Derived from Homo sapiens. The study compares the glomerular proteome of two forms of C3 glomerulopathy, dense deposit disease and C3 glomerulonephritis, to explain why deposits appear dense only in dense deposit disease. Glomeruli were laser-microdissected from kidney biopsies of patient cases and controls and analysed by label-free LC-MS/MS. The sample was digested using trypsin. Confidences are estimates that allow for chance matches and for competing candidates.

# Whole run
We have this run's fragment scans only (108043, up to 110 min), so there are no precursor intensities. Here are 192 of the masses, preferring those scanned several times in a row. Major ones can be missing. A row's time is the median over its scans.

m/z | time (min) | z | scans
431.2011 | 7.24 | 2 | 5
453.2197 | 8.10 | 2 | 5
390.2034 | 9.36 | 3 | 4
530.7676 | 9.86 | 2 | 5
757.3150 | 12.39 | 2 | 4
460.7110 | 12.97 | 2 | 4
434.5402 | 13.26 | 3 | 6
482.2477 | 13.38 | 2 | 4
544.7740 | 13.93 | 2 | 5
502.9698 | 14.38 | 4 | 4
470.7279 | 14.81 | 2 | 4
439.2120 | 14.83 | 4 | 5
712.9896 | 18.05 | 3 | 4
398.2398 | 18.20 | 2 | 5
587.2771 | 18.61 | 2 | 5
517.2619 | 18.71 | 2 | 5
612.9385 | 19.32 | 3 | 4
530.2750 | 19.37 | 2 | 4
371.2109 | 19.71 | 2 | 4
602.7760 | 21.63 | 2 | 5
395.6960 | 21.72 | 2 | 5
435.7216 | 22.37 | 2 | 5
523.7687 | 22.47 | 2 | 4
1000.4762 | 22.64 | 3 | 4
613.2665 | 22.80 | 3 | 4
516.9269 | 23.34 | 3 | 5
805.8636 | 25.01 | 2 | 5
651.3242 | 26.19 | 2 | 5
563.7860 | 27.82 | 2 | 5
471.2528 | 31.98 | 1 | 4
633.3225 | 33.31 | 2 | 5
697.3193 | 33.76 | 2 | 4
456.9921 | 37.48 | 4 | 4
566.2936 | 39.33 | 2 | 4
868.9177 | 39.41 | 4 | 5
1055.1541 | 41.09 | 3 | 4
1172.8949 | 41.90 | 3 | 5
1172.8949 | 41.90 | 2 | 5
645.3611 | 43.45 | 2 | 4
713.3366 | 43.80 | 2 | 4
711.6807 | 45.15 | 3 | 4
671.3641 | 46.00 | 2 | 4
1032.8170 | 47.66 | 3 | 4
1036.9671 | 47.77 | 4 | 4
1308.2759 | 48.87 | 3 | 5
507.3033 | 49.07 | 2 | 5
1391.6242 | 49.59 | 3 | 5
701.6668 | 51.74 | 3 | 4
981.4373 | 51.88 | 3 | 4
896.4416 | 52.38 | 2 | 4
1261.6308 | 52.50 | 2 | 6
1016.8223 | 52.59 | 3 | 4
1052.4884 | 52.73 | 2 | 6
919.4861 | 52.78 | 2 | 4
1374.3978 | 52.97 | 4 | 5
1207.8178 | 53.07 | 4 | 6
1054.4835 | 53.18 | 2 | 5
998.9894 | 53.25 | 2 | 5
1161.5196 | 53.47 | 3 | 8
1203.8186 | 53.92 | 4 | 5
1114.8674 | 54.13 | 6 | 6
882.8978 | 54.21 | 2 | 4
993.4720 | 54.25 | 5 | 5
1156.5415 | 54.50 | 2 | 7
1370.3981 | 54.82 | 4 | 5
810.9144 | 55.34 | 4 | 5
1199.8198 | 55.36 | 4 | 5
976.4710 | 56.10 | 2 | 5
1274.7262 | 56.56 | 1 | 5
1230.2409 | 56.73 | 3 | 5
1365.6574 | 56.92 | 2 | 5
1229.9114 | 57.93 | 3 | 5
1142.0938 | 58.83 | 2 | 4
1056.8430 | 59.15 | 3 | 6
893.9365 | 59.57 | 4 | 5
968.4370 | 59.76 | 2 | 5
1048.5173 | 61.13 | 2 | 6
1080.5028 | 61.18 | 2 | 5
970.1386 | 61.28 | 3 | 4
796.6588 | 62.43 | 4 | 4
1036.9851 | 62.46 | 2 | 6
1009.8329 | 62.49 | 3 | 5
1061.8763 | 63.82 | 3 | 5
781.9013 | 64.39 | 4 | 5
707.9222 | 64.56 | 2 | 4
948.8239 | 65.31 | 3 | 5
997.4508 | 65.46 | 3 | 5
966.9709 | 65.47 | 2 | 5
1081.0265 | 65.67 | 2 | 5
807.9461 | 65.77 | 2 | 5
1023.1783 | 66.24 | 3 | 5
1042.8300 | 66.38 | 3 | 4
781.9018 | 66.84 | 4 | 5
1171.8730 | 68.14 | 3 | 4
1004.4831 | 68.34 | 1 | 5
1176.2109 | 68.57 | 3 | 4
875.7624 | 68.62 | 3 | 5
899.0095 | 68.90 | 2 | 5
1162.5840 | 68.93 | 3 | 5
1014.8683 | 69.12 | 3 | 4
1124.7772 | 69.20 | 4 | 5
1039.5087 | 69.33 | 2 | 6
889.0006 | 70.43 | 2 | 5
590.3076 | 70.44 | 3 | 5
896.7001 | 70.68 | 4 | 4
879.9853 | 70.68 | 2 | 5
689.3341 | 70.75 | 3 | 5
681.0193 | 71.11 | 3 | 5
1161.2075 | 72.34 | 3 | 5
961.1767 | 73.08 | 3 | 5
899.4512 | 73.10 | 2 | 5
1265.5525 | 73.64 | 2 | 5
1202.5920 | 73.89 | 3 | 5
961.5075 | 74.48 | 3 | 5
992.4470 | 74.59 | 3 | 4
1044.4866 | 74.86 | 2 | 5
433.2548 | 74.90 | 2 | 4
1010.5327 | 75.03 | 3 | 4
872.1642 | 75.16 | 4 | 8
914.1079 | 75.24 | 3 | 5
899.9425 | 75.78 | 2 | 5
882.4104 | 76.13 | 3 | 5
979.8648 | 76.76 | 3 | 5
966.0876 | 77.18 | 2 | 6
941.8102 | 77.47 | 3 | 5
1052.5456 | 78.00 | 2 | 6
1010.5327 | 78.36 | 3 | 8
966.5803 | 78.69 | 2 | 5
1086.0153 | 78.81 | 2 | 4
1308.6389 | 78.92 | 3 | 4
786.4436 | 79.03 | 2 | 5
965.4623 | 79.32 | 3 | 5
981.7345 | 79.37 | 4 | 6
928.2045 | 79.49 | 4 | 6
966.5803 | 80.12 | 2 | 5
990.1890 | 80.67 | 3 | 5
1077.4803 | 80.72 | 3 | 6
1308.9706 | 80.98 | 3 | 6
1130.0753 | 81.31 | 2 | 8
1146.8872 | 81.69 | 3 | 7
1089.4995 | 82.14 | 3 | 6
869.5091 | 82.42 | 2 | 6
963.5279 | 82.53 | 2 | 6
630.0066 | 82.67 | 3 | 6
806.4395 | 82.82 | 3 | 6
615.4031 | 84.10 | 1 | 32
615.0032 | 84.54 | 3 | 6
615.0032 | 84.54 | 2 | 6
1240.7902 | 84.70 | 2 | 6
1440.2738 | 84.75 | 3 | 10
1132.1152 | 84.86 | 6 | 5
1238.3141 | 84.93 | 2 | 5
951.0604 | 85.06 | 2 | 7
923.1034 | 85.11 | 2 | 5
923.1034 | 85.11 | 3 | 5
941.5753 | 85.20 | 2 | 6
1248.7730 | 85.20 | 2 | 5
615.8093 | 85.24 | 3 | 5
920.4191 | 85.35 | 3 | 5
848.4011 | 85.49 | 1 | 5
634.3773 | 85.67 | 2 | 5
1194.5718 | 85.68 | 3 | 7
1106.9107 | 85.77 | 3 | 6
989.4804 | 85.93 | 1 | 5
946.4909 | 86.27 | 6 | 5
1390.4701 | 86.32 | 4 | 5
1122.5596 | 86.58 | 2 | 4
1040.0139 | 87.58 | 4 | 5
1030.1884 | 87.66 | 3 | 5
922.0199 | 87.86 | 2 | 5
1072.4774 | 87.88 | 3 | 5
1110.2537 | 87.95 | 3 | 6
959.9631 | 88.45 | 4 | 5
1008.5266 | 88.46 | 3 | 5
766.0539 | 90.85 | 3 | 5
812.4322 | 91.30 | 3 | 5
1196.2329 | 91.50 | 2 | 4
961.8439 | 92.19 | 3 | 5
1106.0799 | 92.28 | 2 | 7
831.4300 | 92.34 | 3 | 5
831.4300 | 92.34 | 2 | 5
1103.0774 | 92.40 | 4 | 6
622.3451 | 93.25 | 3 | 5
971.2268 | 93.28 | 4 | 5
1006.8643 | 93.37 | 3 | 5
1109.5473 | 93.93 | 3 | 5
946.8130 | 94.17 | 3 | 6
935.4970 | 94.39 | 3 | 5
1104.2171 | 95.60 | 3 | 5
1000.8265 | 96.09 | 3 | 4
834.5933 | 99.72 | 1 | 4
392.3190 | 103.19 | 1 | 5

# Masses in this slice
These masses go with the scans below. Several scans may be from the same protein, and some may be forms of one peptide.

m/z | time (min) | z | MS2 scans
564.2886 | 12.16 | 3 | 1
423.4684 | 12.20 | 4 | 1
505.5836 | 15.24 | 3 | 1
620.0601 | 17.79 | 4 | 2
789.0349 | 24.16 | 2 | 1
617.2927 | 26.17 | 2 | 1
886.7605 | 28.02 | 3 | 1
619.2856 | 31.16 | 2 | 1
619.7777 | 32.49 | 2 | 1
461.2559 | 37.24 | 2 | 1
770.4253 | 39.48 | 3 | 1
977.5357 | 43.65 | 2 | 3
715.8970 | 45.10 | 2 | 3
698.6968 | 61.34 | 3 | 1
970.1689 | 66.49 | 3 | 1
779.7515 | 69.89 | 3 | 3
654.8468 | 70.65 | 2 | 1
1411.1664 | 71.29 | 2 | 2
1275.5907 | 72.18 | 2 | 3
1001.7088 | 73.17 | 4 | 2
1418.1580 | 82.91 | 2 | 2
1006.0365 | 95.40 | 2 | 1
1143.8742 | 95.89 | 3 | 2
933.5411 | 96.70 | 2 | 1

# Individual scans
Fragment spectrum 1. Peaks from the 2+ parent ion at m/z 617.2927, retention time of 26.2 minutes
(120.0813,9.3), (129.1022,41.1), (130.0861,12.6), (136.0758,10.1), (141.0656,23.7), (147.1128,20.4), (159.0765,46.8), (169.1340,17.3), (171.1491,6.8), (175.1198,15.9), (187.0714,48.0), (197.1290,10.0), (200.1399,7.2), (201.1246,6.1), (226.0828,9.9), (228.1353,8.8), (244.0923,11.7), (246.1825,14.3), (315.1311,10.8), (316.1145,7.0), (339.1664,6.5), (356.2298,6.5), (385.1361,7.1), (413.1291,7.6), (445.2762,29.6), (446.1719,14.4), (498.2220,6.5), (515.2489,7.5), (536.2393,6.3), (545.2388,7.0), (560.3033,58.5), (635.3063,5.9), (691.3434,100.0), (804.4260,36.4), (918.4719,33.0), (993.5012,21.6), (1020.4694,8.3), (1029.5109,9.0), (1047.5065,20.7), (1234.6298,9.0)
Peak assignments:
y1: 147.1128
y2: 246.1825
y4: 445.2762
y5: 560.3033
y6: 691.3434
y7: 804.4260
y8: 918.4719
y9: 1047.5065
b2: 187.0714
b3: 316.1145
y1-H2O: 129.1022
y1-NH3: 130.0861
y3-H2O: 356.2298
y9-H2O: 1029.5109
b4-NH3: 413.1291
a2: 159.0765
int. NL-CO: 200.1399
int. EN-H2O: 226.0828
int. NL: 228.1353
int. EN: 244.0923
int. DAQ: 315.1311
int. MDAQ: 446.1719
Sequence: GEENLMDAQVK
Estimated confidence: firm, 99%
From: T-complex protein 1 subunit theta (CCT8, P50990)

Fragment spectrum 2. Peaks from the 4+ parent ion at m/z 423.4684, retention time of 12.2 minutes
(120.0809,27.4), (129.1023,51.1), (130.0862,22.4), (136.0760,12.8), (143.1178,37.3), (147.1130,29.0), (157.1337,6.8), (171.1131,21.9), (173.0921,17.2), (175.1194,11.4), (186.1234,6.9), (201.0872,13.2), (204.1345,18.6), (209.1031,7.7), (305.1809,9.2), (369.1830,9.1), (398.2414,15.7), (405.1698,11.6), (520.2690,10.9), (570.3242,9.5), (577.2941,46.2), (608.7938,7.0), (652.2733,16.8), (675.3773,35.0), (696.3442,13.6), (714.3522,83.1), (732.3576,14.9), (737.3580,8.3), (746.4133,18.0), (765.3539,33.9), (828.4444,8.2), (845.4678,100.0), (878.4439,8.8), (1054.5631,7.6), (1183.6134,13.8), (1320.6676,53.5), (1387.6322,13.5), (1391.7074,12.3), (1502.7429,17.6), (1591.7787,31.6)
Peak assignments:
y1: 147.1130
y2: 204.1345
y3: 305.1809
y6: 520.2690
y7: 577.2941
y8: 714.3522
y11: 1054.5631
y12: 1183.6134
y13: 1320.6676
y14: 1391.7074
y16: 1591.7787
b2: 171.1131
y1-H2O: 129.1023
y1-NH3: 130.0862
y2-H2O: 186.1234
y15-H2O: 1502.7429
a2: 143.1178
int. AT: 173.0921
int. AE: 201.0872
int. AH: 209.1031
Sequence: VAEAHENIIHGSGATGK
Estimated confidence: firm, 99%
From: Quinone oxidoreductase (CRYZ, Q08257)

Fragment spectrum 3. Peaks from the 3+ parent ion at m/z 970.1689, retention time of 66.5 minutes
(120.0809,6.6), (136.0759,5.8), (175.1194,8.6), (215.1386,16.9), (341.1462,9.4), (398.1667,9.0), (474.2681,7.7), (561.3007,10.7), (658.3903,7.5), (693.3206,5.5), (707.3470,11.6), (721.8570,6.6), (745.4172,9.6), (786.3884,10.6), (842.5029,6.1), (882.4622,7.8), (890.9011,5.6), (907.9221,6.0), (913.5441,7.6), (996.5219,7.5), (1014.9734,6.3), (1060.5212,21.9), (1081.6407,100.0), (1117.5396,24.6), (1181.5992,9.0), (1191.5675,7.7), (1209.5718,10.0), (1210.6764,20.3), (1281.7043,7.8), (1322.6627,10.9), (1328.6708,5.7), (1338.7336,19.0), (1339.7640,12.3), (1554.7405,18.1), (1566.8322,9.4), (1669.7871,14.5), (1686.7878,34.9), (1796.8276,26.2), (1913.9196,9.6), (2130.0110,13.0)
Peak assignments:
y1: 175.1194
y4: 474.2681
y6: 658.3903
y8: 842.5029
y9: 913.5441
y11: 1081.6407
y12: 1210.6764
y13: 1281.7043
y14: 1338.7336
y16: 1566.8322
b6: 707.3470
b11: 1060.5212
b12: 1117.5396
int. PGAD: 341.1462
Sequence: AQLQHEAGPGAGPGADLGAEPAAALALLGER
Estimated confidence: good, 90%
From: Angiopoietin-related protein 6 (ANGPTL6, Q8NI99)

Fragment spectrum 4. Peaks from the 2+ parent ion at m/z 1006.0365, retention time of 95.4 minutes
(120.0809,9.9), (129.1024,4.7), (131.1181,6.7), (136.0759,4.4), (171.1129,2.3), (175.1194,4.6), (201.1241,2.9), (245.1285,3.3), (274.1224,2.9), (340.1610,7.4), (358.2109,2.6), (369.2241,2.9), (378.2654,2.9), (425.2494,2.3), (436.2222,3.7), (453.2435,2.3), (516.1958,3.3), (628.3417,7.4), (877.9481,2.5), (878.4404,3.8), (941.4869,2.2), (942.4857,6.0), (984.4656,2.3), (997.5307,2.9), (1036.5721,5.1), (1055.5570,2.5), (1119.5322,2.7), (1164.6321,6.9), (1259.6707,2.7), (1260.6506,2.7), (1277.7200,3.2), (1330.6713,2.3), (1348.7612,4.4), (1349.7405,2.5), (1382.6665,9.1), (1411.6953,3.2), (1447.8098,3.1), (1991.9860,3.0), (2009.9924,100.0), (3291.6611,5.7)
Peak assignments:
y1: 175.1194
y10: 1036.5721
y11: 1164.6321
y12: 1277.7200
y13: 1348.7612
y14: 1447.8098
a2: 171.1129
parent-NH3^2+: 997.5307
Imm-Y: 136.0759
Sequence: TPAMYVAIQAVLSLYASGR
Estimated confidence: good, 90%
From: Actin, cytoplasmic 2 (ACTG1, P63261) (or a close relative)

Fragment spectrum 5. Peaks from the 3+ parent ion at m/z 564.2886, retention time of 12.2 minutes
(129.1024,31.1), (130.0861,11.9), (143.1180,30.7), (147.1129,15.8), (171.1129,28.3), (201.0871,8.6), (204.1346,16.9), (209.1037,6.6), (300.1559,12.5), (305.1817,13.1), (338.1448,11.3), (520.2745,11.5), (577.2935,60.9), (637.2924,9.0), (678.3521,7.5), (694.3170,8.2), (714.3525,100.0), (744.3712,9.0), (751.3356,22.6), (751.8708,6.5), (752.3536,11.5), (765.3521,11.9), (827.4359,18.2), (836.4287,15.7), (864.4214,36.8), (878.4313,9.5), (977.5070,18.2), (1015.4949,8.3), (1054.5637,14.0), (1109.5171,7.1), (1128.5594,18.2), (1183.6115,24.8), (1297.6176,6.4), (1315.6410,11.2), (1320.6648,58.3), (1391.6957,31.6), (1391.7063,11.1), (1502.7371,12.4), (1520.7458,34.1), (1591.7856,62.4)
The same neutral mass as scan 2, at another charge and at about the same time. The peaks in common include scan 2's y6, y7, y8, y11, y12, y13, y14 and y16.
Peak assignments:
y1: 147.1129
y2: 204.1346
y3: 305.1817
y6: 520.2745
y7: 577.2935
y8: 714.3525
y9: 827.4359
y11: 1054.5637
y12: 1183.6115
y13: 1320.6648
y14: 1391.7063
y15: 1520.7458
y16: 1591.7856
b2: 171.1129
b3: 300.1559
b6: 637.2924
b7: 751.3356
b8: 864.4214
b9: 977.5070
b13: 1315.6410
b15^2+: 744.3712
y1-H2O: 129.1024
y1-NH3: 130.0861
y15-H2O: 1502.7371
y15-H2O^2+: 751.8708
b13-H2O: 1297.6176
a2: 143.1180
a8: 836.4287
int. AE: 201.0871
int. AH: 209.1037
int. EAH: 338.1448
Sequence: VAEAHENIIHGSGATGK
Estimated confidence: firm, 99%
From: Quinone oxidoreductase (CRYZ, Q08257)

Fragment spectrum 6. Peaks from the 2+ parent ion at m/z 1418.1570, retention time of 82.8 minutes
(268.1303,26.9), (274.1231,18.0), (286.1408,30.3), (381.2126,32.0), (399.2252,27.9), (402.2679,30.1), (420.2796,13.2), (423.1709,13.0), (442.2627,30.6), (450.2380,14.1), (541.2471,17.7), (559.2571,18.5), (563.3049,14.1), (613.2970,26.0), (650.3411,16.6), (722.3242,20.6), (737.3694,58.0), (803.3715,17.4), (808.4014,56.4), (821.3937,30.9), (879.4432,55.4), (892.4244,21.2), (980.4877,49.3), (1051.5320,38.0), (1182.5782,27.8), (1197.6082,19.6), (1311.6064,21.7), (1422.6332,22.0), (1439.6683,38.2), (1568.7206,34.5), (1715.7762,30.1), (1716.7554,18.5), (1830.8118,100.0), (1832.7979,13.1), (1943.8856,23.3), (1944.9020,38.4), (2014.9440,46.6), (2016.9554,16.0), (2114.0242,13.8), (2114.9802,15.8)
Peak assignments:
y5: 563.3049
y6: 650.3411
y7: 737.3694
y8: 808.4014
y9: 879.4432
y10: 980.4877
y11: 1051.5320
y12: 1182.5782
y13: 1311.6064
y14: 1439.6683
y15: 1568.7206
y16: 1715.7762
y17: 1830.8118
y18: 1943.8856
y19: 2014.9440
y20: 2114.0242
b2: 286.1408
b3: 399.2252
b4: 559.2571
b5: 722.3242
b6: 821.3937
b7: 892.4244
y14-NH3: 1422.6332
b2-H2O: 268.1303
b3-H2O: 381.2126
b4-H2O: 541.2471
b6-H2O: 803.3715
int. LC(+57.02): 274.1231
int. C(+57.02)YV: 423.1709
y18 isotope: 1944.9020
Sequence: EK(+27.99)LC(+57.02)YVALDFEQEMATAASSSSLEK
Estimated confidence: good, 90%
From: Actin, cytoplasmic 2 (ACTG1, P63261) (or a close relative)

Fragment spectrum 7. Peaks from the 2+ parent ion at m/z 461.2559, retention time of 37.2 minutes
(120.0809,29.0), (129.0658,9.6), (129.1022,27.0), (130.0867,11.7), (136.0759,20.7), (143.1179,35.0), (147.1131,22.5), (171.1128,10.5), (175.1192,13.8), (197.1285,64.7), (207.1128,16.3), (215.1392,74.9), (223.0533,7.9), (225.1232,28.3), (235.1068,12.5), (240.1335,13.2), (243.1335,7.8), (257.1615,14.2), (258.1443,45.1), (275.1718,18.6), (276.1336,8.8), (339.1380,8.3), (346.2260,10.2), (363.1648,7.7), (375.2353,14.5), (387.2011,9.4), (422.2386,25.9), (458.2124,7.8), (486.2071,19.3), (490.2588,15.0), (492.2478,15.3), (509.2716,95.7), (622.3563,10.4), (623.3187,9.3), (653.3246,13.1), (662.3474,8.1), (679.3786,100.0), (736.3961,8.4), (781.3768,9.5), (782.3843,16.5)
Peak assignments:
y1: 147.1131
y2: 275.1718
y3: 422.2386
y4: 509.2716
y5: 622.3563
y6: 679.3786
b2: 243.1335
y1-H2O: 129.1022
y1-NH3: 130.0867
y2-H2O: 257.1615
y2-NH3: 258.1443
y4-NH3: 492.2478
y6-NH3: 662.3474
b2-H2O: 225.1232
a2: 215.1392
int. LG-CO: 143.1179
int. LG: 171.1128
int. SF-CO: 207.1128
int. SF: 235.1068
int. FQ: 276.1336
int. SFQ: 363.1648
Imm-F: 120.0809
Sequence: ELGLSFQK
Estimated confidence: firm, 99%
From: Protein PALS1 (PALS1, Q8N3R9)

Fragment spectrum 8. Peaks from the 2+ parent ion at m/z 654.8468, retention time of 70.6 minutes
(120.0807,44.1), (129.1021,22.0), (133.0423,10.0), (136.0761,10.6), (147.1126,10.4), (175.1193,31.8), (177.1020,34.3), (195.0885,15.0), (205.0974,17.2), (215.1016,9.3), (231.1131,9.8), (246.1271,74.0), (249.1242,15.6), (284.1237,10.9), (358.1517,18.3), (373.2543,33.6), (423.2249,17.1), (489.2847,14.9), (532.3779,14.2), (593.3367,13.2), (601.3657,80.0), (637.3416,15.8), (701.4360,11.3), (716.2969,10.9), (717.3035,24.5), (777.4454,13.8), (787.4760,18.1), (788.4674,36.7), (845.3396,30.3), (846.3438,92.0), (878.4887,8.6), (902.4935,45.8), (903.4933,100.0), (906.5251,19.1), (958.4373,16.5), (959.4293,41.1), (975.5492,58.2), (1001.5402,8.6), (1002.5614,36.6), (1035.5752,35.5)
Peak assignments:
y1: 147.1126
y3: 423.2249
y5: 593.3367
y8: 906.5251
y9: 1035.5752
y1-H2O: 129.1021
a1: 133.0423
a2: 246.1271
Imm-F: 120.0807
Sequence: C(+57.02)IESLIAVFQ(+0.98)K
Estimated confidence: fair, 70%
From: Protein S100-A11 (S100A11, P31949), if the peptide is right

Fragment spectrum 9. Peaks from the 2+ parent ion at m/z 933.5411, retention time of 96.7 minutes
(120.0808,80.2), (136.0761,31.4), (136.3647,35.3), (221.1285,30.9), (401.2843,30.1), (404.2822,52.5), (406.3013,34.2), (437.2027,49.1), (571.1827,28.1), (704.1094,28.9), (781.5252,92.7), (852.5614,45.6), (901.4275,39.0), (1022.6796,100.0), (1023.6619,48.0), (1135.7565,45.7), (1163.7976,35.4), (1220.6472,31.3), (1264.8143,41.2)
Peak assignments:
y3: 401.2843
y7: 781.5252
y8: 852.5614
y10: 1022.6796
y11: 1135.7565
y12: 1264.8143
b8: 901.4275
b4-H2O: 437.2027
Imm-F: 120.0808
Sequence: (-17.03)-QLETFELGLAPIAVILR
Estimated confidence: good, 90%
From: Dystonin (DST, Q03001)

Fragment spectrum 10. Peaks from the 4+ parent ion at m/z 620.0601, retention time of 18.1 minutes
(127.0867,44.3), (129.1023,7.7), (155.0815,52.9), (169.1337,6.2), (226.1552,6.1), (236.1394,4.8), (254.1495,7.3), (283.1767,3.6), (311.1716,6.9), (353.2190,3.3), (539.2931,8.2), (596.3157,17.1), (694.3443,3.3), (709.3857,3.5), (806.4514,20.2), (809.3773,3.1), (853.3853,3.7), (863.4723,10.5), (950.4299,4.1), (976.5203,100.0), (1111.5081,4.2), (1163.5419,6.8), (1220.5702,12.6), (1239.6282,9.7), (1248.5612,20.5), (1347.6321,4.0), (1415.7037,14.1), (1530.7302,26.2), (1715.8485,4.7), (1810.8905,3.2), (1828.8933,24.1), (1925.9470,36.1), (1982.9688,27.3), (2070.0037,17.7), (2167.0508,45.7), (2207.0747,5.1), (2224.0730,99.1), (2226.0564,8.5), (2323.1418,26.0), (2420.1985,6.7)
Peak assignments:
y5: 539.2931
y6: 596.3157
y8: 806.4514
y9: 863.4723
y10: 976.5203
y15: 1415.7037
y16: 1530.7302
y18: 1715.8485
y19: 1828.8933
y20: 1925.9470
y21: 1982.9688
y22: 2070.0037
y23: 2167.0508
y24: 2224.0730
y25: 2323.1418
y26: 2420.1985
b2: 155.0815
b3: 254.1495
b4: 311.1716
y13-H2O: 1239.6282
y19-H2O: 1810.8905
b3-H2O: 236.1394
a2: 127.0867
a3: 226.1552
a4: 283.1767
Sequence: GPVGPSGPP(+15.99)GKDGTSGHP(+15.99)GPIGPP(+15.99)GPR
Estimated confidence: fair, 65%
From: Collagen alpha-1(III) chain (COL3A1, P02461), if the peptide is right

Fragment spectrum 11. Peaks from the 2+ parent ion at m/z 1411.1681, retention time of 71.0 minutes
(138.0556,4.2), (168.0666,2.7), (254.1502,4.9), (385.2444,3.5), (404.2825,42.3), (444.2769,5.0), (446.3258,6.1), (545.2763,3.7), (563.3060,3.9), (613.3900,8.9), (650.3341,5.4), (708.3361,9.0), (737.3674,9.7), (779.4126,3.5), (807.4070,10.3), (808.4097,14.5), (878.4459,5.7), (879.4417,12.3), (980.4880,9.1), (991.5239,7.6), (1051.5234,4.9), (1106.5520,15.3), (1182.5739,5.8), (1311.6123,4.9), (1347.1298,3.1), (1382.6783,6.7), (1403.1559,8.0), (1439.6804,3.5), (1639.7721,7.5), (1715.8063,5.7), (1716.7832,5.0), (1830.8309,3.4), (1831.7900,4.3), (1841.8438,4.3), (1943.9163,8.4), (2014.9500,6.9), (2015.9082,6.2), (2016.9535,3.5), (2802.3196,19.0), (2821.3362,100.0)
Compared with scan 6, this peptide measures about 13.98 Da lighter. Shared peaks include that scan's y11, y12, y13, y14, y16, y17, y18 and y19. Moved by the same mass: that scan's b3 to 385.2444, b4 to 545.2763, b5 to 708.3361, b6 to 807.4070, b7 to 878.4459.
Peak assignments:
y5: 563.3060
y6: 650.3341
y7: 737.3674
y8: 808.4097
y9: 879.4417
y10: 980.4880
y11: 1051.5234
y12: 1182.5739
y13: 1311.6123
y14: 1439.6804
y16: 1715.8063
y17: 1830.8309
y18: 1943.9163
y19: 2014.9500
b3: 385.2444
b4: 545.2763
b5: 708.3361
b6: 807.4070
b7: 878.4459
b8: 991.5239
b9: 1106.5520
b11: 1382.6783
b13: 1639.7721
b15: 1841.8438
b2-H2O: 254.1502
a6: 779.4126
parent: 2821.3362
Sequence: EK(+14.02)LC(+57.02)YVALDFEQEMATAASSSSLEK
Estimated confidence: fair, 70%
Runners-up: E(+14.02)KLC(+57.02)YVALDFEQEMATAASSSSLEK (speculative, 20%)
From: Actin, cytoplasmic 2 (ACTG1, P63261) (or a close relative)

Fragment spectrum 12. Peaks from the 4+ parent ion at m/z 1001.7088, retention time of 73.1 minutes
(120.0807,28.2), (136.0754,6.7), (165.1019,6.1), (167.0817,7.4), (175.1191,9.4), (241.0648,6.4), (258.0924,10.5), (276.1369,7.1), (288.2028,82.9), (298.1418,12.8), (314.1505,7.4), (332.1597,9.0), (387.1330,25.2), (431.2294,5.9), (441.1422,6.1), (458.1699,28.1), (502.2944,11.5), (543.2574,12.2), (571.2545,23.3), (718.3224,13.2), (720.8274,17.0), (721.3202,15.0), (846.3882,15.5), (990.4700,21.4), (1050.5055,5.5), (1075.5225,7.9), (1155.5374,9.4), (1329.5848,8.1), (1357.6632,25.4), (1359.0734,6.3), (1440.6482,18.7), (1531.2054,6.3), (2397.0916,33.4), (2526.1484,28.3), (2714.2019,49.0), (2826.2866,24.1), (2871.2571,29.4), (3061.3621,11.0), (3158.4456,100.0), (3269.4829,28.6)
Peak assignments:
y1: 175.1191
y2: 288.2028
y4: 502.2944
y8: 1050.5055
y16^2+: 990.4700
y18^2+: 1075.5225
y19^2+: 1155.5374
y20: 2397.0916
y21: 2526.1484
y23: 2714.2019
y26^2+: 1531.2054
y27: 3158.4456
b2: 258.0924
b3: 387.1330
b4: 458.1699
b5: 571.2545
b6: 718.3224
b7: 846.3882
y28-NH3: 3269.4829
a5: 543.2574
int. PEA: 298.1418
int. PSF-H2O: 314.1505
int. PSF: 332.1597
Imm-F: 120.0807
Sequence: C(+57.02)PEALFQPSFLGMESC(+57.02)GIHETTFNSIMK(+14.02)C(+57.02)DVDIR
Estimated confidence: fair, 70%
Runners-up: C(+57.02)PEALFQPSFLGMESC(+57.02)GIHETTFNSIMKC(+57.02)D(+14.02)VDIR (speculative, 15%)
From: Actin, cytoplasmic 2 (ACTG1, P63261) (or a close relative)

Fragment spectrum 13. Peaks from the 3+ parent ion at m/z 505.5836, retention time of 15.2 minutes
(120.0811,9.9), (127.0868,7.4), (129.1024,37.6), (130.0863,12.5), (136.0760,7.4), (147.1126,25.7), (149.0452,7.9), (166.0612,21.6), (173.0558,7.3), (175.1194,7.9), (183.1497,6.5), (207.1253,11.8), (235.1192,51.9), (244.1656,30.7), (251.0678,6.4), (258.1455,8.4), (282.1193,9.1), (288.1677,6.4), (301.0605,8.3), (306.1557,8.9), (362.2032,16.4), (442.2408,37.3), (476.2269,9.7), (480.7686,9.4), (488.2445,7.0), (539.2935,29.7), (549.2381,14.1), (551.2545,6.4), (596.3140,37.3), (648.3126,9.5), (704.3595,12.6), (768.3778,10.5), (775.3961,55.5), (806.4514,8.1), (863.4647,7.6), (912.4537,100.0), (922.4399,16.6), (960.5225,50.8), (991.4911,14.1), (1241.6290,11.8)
Peak assignments:
y1: 175.1194
y4: 442.2408
y5: 539.2935
y6: 596.3140
y8: 806.4514
y9: 863.4647
y10: 960.5225
y10^2+: 480.7686
y13: 1241.6290
b2: 173.0558
int. SGH: 282.1193
Sequence: DGTSGHPGPIGPP(+15.99)GPR
Estimated confidence: tentative, 60%
Runners-up: DGTSGHPGPIGPPGP(+15.99)R (speculative, 25%)
From: Collagen alpha-1(III) chain (COL3A1, P02461)

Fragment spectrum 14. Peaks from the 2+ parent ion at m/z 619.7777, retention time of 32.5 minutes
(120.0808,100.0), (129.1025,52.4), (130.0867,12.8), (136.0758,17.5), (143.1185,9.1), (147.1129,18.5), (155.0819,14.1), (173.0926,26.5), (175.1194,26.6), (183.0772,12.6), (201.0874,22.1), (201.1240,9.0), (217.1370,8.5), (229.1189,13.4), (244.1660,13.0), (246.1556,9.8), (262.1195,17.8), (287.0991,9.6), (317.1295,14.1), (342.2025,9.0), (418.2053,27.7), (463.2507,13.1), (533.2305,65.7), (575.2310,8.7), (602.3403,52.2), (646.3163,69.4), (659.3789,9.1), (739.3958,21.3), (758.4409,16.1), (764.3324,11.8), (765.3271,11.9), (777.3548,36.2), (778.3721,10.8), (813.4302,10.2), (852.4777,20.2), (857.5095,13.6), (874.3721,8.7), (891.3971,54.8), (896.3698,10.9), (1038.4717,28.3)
Peak assignments:
y1: 175.1194
y3: 418.2053
y4: 533.2305
y5: 646.3163
y6: 777.3548
y7: 891.3971
y8: 1038.4717
b2: 201.0874
y7-NH3: 874.3721
b2-H2O: 183.0772
b5-H2O: 575.2310
a2: 173.0926
int. ID-CO: 201.1240
int. ID: 229.1189
int. FN: 262.1195
Imm-F: 120.0808
Sequence: EAFNMIDQN(+0.98)R
Estimated confidence: fair, 65%
Runners-up: EAFNMIDQ(+0.98)NR (speculative, 35%)
From: Myosin regulatory light chain 12A (MYL12A, P19105) (or a close relative)

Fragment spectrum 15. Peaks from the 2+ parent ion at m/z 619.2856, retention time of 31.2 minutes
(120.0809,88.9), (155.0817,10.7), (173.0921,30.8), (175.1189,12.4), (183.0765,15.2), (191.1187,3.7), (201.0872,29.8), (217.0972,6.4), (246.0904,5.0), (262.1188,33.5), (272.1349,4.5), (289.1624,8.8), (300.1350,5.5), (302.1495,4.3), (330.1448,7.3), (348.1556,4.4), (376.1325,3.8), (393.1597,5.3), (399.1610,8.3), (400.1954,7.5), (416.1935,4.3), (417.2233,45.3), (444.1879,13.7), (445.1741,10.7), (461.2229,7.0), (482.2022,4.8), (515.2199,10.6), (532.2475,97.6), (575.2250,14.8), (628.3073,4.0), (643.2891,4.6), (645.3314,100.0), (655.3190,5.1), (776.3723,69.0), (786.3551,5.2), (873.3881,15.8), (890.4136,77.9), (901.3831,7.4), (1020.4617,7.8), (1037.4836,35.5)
Peak assignments:
y1: 175.1189
y2: 289.1624
y3: 417.2233
y4: 532.2475
y5: 645.3314
y6: 776.3723
y7: 890.4136
y8: 1037.4836
b2: 201.0872
b3: 348.1556
y2-NH3: 272.1349
y3-NH3: 400.1954
y4-NH3: 515.2199
y5-NH3: 628.3073
y7-NH3: 873.3881
y8-NH3: 1020.4617
b2-H2O: 183.0765
b3-H2O: 330.1448
b4-H2O: 444.1879
b4-NH3: 445.1741
b5-H2O: 575.2250
a2: 173.0921
int. NM: 246.0904
int. FN: 262.1188
int. FNM: 393.1597
Imm-F: 120.0809
Sequence: EAFNMIDQNR
Estimated confidence: firm, 99%
From: Myosin regulatory light chain 12A (MYL12A, P19105) (or a close relative)

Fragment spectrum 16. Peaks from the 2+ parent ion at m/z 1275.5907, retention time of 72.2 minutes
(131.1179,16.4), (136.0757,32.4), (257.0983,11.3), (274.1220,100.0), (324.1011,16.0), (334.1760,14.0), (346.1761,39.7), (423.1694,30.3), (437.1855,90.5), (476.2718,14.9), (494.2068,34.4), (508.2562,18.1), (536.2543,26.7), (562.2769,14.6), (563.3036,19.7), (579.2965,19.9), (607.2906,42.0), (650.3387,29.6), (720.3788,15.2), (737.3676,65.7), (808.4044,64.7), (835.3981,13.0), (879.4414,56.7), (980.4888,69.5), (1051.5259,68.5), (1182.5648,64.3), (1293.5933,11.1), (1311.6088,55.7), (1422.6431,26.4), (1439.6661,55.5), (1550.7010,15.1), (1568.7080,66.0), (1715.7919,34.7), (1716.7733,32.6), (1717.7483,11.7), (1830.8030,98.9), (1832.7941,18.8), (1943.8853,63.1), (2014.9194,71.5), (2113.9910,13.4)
Relative to scan 6, this peptide measures about 285.13 Da lighter. Shared peaks include that scan's y13, y14, y15, y16, y17, y18, y19 and y20. Shifted by that mass: that scan's b4 to 274.1220 (b2 here), b5 to 437.1855 (b3 here), b6 to 536.2543 (b4 here), b7 to 607.2906 (b5 here).
Peak assignments:
y4: 476.2718
y5: 563.3036
y6: 650.3387
y7: 737.3676
y8: 808.4044
y9: 879.4414
y10: 980.4888
y11: 1051.5259
y12: 1182.5648
y13: 1311.6088
y14: 1439.6661
y15: 1568.7080
y16: 1715.7919
y17: 1830.8030
y18: 1943.8853
y19: 2014.9194
y20: 2113.9910
b2: 274.1220
b3: 437.1855
b4: 536.2543
b5: 607.2906
b6: 720.3788
b7: 835.3981
y13-H2O: 1293.5933
y14-NH3: 1422.6431
y15-H2O: 1550.7010
a4: 508.2562
a5: 579.2965
int. C(+57.02)Y: 324.1011
int. YVA: 334.1760
int. C(+57.02)YV: 423.1694
int. C(+57.02)YVA: 494.2068
Imm-Y: 136.0757
Sequence: LC(+57.02)YVALDFEQEMATAASSSSLEK
Estimated confidence: firm, 99%
From: Actin, cytoplasmic 2 (ACTG1, P63261) (or a close relative)

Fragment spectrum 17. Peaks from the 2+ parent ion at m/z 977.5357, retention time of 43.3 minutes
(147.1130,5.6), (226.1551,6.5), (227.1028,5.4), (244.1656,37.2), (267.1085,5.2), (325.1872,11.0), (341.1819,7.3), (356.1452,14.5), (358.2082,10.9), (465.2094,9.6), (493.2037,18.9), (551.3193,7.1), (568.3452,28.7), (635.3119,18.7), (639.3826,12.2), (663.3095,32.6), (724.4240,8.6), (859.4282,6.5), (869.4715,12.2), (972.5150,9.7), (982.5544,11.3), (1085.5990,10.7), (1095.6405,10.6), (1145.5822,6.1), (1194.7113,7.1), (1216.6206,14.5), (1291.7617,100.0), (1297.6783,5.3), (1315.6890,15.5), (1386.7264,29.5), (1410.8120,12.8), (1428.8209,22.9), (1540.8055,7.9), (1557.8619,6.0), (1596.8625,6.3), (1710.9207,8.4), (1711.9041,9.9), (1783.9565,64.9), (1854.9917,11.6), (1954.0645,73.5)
Peak assignments:
y1: 147.1130
y2: 244.1656
y3: 358.2082
y5: 568.3452
y6: 639.3826
y8: 869.4715
y9: 982.5544
y10: 1095.6405
y11: 1194.7113
y12: 1291.7617
y13: 1428.8209
y14: 1557.8619
y16: 1783.9565
y17: 1854.9917
b6: 663.3095
b8: 859.4282
b9: 972.5150
b10: 1085.5990
b12: 1315.6890
b13: 1386.7264
b15: 1596.8625
b16: 1710.9207
y2-H2O: 226.1551
y3-NH3: 341.1819
y5-NH3: 551.3193
y13-H2O: 1410.8120
b12-H2O: 1297.6783
a6: 635.3119
parent: 1954.0645
int. PE: 227.1028
int. EH: 267.1085
int. PLN: 325.1872
int. PEE: 356.1452
int. PEEH: 493.2037
Sequence: VAPEEHPVLLTEAPLNPK
Estimated confidence: firm, 99%
From: Actin, cytoplasmic 2 (ACTG1, P63261) (or a close relative)

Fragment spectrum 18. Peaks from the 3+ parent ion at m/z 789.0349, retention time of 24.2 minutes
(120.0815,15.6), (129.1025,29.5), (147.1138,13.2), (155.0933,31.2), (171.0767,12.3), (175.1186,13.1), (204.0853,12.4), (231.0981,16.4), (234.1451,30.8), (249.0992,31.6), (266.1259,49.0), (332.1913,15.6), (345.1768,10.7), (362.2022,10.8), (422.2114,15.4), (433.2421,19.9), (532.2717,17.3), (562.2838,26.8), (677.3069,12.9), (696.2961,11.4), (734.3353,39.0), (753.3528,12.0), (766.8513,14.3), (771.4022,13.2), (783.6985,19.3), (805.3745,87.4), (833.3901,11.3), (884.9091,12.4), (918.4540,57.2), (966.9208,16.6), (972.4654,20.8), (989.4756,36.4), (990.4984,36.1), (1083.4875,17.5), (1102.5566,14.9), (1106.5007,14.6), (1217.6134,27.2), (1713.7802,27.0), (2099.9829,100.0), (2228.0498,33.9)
Peak assignments:
y1: 147.1138
y2: 234.1451
y3: 362.2022
y4: 433.2421
y5: 562.2838
y6: 677.3069
y7: 734.3353
y8: 833.3901
y10: 1083.4875
y16: 1713.7802
y20: 2099.9829
y21: 2228.0498
b2: 266.1259
b4: 422.2114
b14^2+: 766.8513
b18^2+: 966.9208
y1-H2O: 129.1025
y3-NH3: 345.1768
b2-NH3: 249.0992
Sequence: HQGVMVGMGQK(+14.02)DSYVGDEAQSK
Estimated confidence: fair, 70%
Runners-up: HQGVMVGMGQKD(+14.02)SYVGDEAQSK (speculative, 15%)
From: Actin, cytoplasmic 2 (ACTG1, P63261) (or a close relative)

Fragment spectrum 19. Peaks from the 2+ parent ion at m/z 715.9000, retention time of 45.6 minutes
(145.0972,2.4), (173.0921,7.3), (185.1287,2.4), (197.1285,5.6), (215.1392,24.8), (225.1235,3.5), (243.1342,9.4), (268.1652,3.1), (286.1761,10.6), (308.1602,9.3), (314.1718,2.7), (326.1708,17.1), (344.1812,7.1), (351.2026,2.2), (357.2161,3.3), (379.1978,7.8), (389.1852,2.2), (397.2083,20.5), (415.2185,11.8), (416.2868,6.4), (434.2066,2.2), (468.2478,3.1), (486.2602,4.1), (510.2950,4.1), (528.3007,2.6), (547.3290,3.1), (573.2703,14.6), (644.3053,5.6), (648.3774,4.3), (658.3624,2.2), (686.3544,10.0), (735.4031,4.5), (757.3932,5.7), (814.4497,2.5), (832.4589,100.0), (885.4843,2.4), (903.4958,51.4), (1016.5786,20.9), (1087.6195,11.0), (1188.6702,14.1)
Peak assignments:
y3: 416.2868
y4: 547.3290
y5: 648.3774
y6: 735.4031
y7: 832.4589
y8: 903.4958
y9: 1016.5786
y10: 1087.6195
y11: 1188.6702
b2: 243.1342
b3: 344.1812
b4: 415.2185
b5: 528.3007
y7-H2O: 814.4497
y8-H2O: 885.4843
b2-H2O: 225.1235
b3-H2O: 326.1708
b4-H2O: 397.2083
b5-H2O: 510.2950
a2: 215.1392
int. TA-CO: 145.0972
int. TA: 173.0921
int. AL: 185.1287
int. ITA-H2O: 268.1652
int. ITA: 286.1761
int. TALA: 357.2161
int. TMK(+27.99): 389.1852
int. PSTMK(+27.99): 573.2703
int. PSTMK(+27.99)I: 686.3544
Sequence: EITALAPSTMK(+27.99)IK
Estimated confidence: good, 85%
From: Actin, cytoplasmic 2 (ACTG1, P63261) (or a close relative)

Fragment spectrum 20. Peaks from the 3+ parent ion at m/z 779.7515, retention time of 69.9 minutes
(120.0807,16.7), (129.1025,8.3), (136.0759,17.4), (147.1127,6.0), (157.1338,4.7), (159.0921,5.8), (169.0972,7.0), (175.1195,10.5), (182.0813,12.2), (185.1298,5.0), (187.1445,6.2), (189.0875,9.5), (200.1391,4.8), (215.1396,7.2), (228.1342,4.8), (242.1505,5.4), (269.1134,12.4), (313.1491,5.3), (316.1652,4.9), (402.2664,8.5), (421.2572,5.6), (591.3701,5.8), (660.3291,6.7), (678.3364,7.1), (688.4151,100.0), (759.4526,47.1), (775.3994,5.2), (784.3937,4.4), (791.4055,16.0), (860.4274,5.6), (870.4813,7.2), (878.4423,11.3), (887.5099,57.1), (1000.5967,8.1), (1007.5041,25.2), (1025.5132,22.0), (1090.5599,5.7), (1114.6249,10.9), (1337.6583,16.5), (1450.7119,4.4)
Peak assignments:
y1: 175.1195
y3: 421.2572
y6: 688.4151
y7: 759.4526
y8: 887.5099
y9: 1000.5967
b2: 215.1396
b6: 791.4055
b7: 878.4423
b8: 1025.5132
b11: 1337.6583
y8-NH3: 870.4813
b7-H2O: 860.4274
b8-H2O: 1007.5041
b11-H2O^2+: 660.3291
a2: 187.1445
int. AP: 169.0972
int. NI-CO: 200.1391
int. NI: 228.1342
int. IQ: 242.1505
int. PTN: 313.1491
Imm-F: 120.0807
Imm-Y: 136.0759
Sequence: ITYYHLSFPTNIQAPAVVFR
Estimated confidence: firm, 99%
From: Isoform C of Fibulin-1 (FBLN1, P23142-4)

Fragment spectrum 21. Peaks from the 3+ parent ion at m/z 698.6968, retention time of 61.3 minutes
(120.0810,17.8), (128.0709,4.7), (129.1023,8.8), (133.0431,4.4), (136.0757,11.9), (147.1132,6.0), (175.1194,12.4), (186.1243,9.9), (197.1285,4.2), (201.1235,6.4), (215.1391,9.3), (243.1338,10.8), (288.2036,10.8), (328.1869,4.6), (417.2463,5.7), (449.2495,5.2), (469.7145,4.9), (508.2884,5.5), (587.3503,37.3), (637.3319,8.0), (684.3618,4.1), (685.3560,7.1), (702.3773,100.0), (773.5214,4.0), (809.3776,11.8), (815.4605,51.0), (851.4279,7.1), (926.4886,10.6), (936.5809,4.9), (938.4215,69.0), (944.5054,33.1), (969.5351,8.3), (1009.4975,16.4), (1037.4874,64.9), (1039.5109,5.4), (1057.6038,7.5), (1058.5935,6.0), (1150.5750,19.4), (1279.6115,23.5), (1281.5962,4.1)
Peak assignments:
y1: 175.1194
y2: 288.2036
y3: 417.2463
y5: 587.3503
y6: 702.3773
y7: 815.4605
y8: 944.5054
b5: 508.2884
b6: 637.3319
b8: 809.3776
b9: 938.4215
b9^2+: 469.7145
b10: 1037.4874
b11: 1150.5750
b12: 1279.6115
y6-H2O: 684.3618
y6-NH3: 685.3560
y8-H2O: 926.4886
a10: 1009.4975
int. LE-CO: 215.1391
int. LE: 243.1338
Sequence: SGLLHEGDEVLEIN(+0.98)GIEIR
Estimated confidence: firm, 99%
From: Protein PALS1 (PALS1, Q8N3R9)

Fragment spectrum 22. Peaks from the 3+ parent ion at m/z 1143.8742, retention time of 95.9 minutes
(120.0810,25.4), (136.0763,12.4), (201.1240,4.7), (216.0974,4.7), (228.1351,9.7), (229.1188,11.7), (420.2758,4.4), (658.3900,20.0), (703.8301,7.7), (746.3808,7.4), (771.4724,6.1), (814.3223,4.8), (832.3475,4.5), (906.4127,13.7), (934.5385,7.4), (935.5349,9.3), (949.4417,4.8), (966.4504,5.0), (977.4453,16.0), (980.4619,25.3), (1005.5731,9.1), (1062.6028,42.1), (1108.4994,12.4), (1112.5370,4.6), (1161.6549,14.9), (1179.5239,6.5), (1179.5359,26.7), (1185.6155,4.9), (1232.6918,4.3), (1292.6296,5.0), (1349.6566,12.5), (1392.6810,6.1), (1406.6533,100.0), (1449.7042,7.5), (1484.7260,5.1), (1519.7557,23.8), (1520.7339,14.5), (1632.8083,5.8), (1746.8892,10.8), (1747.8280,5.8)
Peak assignments:
y6: 746.3808
y7: 906.4127
y8: 977.4453
y9: 1108.4994
y10: 1179.5239
y11: 1292.6296
y12: 1349.6566
y13: 1406.6533
y13^2+: 703.8301
y14: 1519.7557
y15: 1632.8083
y16: 1746.8892
y26^2+: 1449.7042
b2: 229.1188
y27-NH3^2+: 1484.7260
b8-NH3: 814.3223
a2: 201.1240
int. TN: 216.0974
int. LN: 228.1351
Imm-F: 120.0810
Sequence: LDTNSDGQLDFSEFLNLIGGLAMAC(+57.02)HDSFLK with an M+1 precursor
Estimated confidence: speculative, 35%
Runners-up: LDTNSDGQLDFSEFLN(+0.98)LIGGLAMAC(+57.02)HDSFLK (speculative, 20%); LDTNSDGQ(+0.98)LDFSEFLNLIGGLAMAC(+57.02)HDSFLK (speculative, 15%); LDTN(+0.98)SDGQLDFSEFLNLIGGLAMAC(+57.02)HDSFLK (speculative, 15%)
From: Protein S100-A11 (S100A11, P31949)

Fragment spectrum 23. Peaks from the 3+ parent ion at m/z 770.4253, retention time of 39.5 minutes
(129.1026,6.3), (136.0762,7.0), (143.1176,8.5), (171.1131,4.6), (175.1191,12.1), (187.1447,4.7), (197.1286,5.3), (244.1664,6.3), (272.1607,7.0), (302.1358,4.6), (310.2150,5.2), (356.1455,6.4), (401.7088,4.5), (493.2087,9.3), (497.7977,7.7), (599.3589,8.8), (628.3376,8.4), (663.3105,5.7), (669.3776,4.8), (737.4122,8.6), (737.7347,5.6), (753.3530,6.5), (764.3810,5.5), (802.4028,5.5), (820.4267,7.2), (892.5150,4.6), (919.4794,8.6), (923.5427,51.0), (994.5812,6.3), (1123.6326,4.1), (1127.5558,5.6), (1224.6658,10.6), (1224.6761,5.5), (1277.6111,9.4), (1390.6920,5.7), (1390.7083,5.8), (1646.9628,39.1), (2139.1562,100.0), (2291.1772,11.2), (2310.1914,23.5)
Against scan 17, the neutral mass is about 355.20 Da heavier. Shared peaks include that scan's b6. Moved by the same mass: scan 17's y2 to 599.3589 (y5 here), y5 to 923.5427 (y8 here), y6 to 994.5812 (y9 here), y8 to 1224.6658 (y11 here), y12 to 1646.9628 (y15 here).
Peak assignments:
y1: 175.1191
y5: 599.3589
y8: 923.5427
y9: 994.5812
y9^2+: 497.7977
y10: 1123.6326
y11: 1224.6658
y12^2+: 669.3776
y15: 1646.9628
y16^2+: 892.5150
y19: 2139.1562
b2: 171.1131
b6: 663.3105
a2: 143.1176
int. PV: 197.1286
int. TEA: 302.1358
int. PVL: 310.2150
int. PEE: 356.1455
int. PEEH: 493.2087
Sequence: VAPEEHPVLLTEAPLNPK(+14.02)ANR
Estimated confidence: good, 85%
From: Actin, cytoplasmic 2 (ACTG1, P63261) (or a close relative)

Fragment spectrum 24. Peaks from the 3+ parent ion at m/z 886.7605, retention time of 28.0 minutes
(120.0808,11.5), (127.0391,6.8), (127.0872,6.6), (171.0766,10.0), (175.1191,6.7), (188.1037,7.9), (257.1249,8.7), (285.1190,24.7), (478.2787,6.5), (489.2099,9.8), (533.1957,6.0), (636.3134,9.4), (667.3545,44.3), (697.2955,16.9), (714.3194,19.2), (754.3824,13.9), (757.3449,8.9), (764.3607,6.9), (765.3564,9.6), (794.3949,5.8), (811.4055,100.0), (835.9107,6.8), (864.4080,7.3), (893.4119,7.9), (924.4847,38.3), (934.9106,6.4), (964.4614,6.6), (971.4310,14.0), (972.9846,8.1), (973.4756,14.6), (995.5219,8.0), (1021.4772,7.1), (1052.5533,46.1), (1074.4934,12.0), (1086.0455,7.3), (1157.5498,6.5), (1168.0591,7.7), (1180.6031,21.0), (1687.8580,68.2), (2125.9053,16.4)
Peak assignments:
y1: 175.1191
y7: 667.3545
y8: 754.3824
y9: 811.4055
y10: 924.4847
y11: 995.5219
y12: 1052.5533
y13: 1180.6031
y19: 1687.8580
y22^2+: 972.9846
b5: 489.2099
b8: 714.3194
b11: 971.4310
y9-NH3: 794.3949
y19-NH3^2+: 835.9107
y22-NH3^2+: 964.4614
b8-NH3: 697.2955
int. P(+15.99)G: 171.0766
int. QQ: 257.1249
int. P(+15.99)GN: 285.1190
Imm-F: 120.0808
Sequence: GFP(+15.99)GNPGAP(+15.99)GSPGPAGQQGAIGSP(+15.99)GPAGPR
Estimated confidence: speculative, 30%
From: Collagen alpha-1(III) chain (COL3A1, P02461), if the peptide is right

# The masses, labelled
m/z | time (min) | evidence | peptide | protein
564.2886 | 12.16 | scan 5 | VAEAHENIIHGSGATGK | CRYZ
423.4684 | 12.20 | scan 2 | VAEAHENIIHGSGATGK | CRYZ
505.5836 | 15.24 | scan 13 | DGTSGHPGPIGPP(+15.99)GPR (site uncertain) | COL3A1
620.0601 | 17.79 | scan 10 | GPVGPSGPP(+15.99)GKDGTSGHP(+15.99)GPIGPP(+15.99)GPR (uncertain) | COL3A1, if the peptide is right
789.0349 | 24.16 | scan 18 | HQGVMVGMGQK(+14.02)DSYVGDEAQSK (site uncertain) | ACTG1 (or a close relative)
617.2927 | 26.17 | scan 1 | GEENLMDAQVK | CCT8
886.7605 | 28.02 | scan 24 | GFP(+15.99)GNPGAP(+15.99)GSPGPAGQQGAIGSP(+15.99)GPAGPR (only a guess) | COL3A1, if the peptide is right
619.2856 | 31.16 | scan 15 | EAFNMIDQNR | MYL12A (or a close relative)
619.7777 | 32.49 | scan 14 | EAFNMIDQN(+0.98)R (site uncertain) | MYL12A (or a close relative)
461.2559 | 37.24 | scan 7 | ELGLSFQK | PALS1
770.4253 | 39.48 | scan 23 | VAPEEHPVLLTEAPLNPK(+14.02)ANR | ACTG1 (or a close relative)
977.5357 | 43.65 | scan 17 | VAPEEHPVLLTEAPLNPK | ACTG1 (or a close relative)
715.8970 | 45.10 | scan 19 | EITALAPSTMK(+27.99)IK | ACTG1 (or a close relative)
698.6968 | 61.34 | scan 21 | SGLLHEGDEVLEIN(+0.98)GIEIR | PALS1
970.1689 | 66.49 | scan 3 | AQLQHEAGPGAGPGADLGAEPAAALALLGER | ANGPTL6
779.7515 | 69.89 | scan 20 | ITYYHLSFPTNIQAPAVVFR | FBLN1
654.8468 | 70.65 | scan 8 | C(+57.02)IESLIAVFQ(+0.98)K (uncertain) | S100A11, if the peptide is right
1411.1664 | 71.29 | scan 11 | EK(+14.02)LC(+57.02)YVALDFEQEMATAASSSSLEK (site uncertain) | ACTG1 (or a close relative)
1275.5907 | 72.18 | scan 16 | LC(+57.02)YVALDFEQEMATAASSSSLEK | ACTG1 (or a close relative)
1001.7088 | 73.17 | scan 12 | C(+57.02)PEALFQPSFLGMESC(+57.02)GIHETTFNSIMK(+14.02)C(+57.02)DVDIR (site uncertain) | ACTG1 (or a close relative)
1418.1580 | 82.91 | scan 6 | EK(+27.99)LC(+57.02)YVALDFEQEMATAASSSSLEK | ACTG1 (or a close relative)
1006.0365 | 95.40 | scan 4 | TPAMYVAIQAVLSLYASGR | ACTG1 (or a close relative)
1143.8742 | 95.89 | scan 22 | LDTNSDGQLDFSEFLNLIGGLAMAC(+57.02)HDSFLK with an M+1 precursor (modification uncertain) | S100A11
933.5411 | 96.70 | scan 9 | (-17.03)-QLETFELGLAPIAVILR | DST

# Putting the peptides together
- Scans 4, 6, 11, 12, 16, 17, 18, 19 and 23: 8 peptides of Actin, cytoplasmic 2 (ACTG1, P63261). These scans cover residues 40-61, 96-116, 129-147, 214-238, 257-290 and 316-328 of its 375 residues. Each could also come from a close relative.
- Scans 7 and 21: 2 peptides of Protein PALS1 (PALS1, Q8N3R9). These scans cover residues 292-310 and 368-375 of its 675 residues.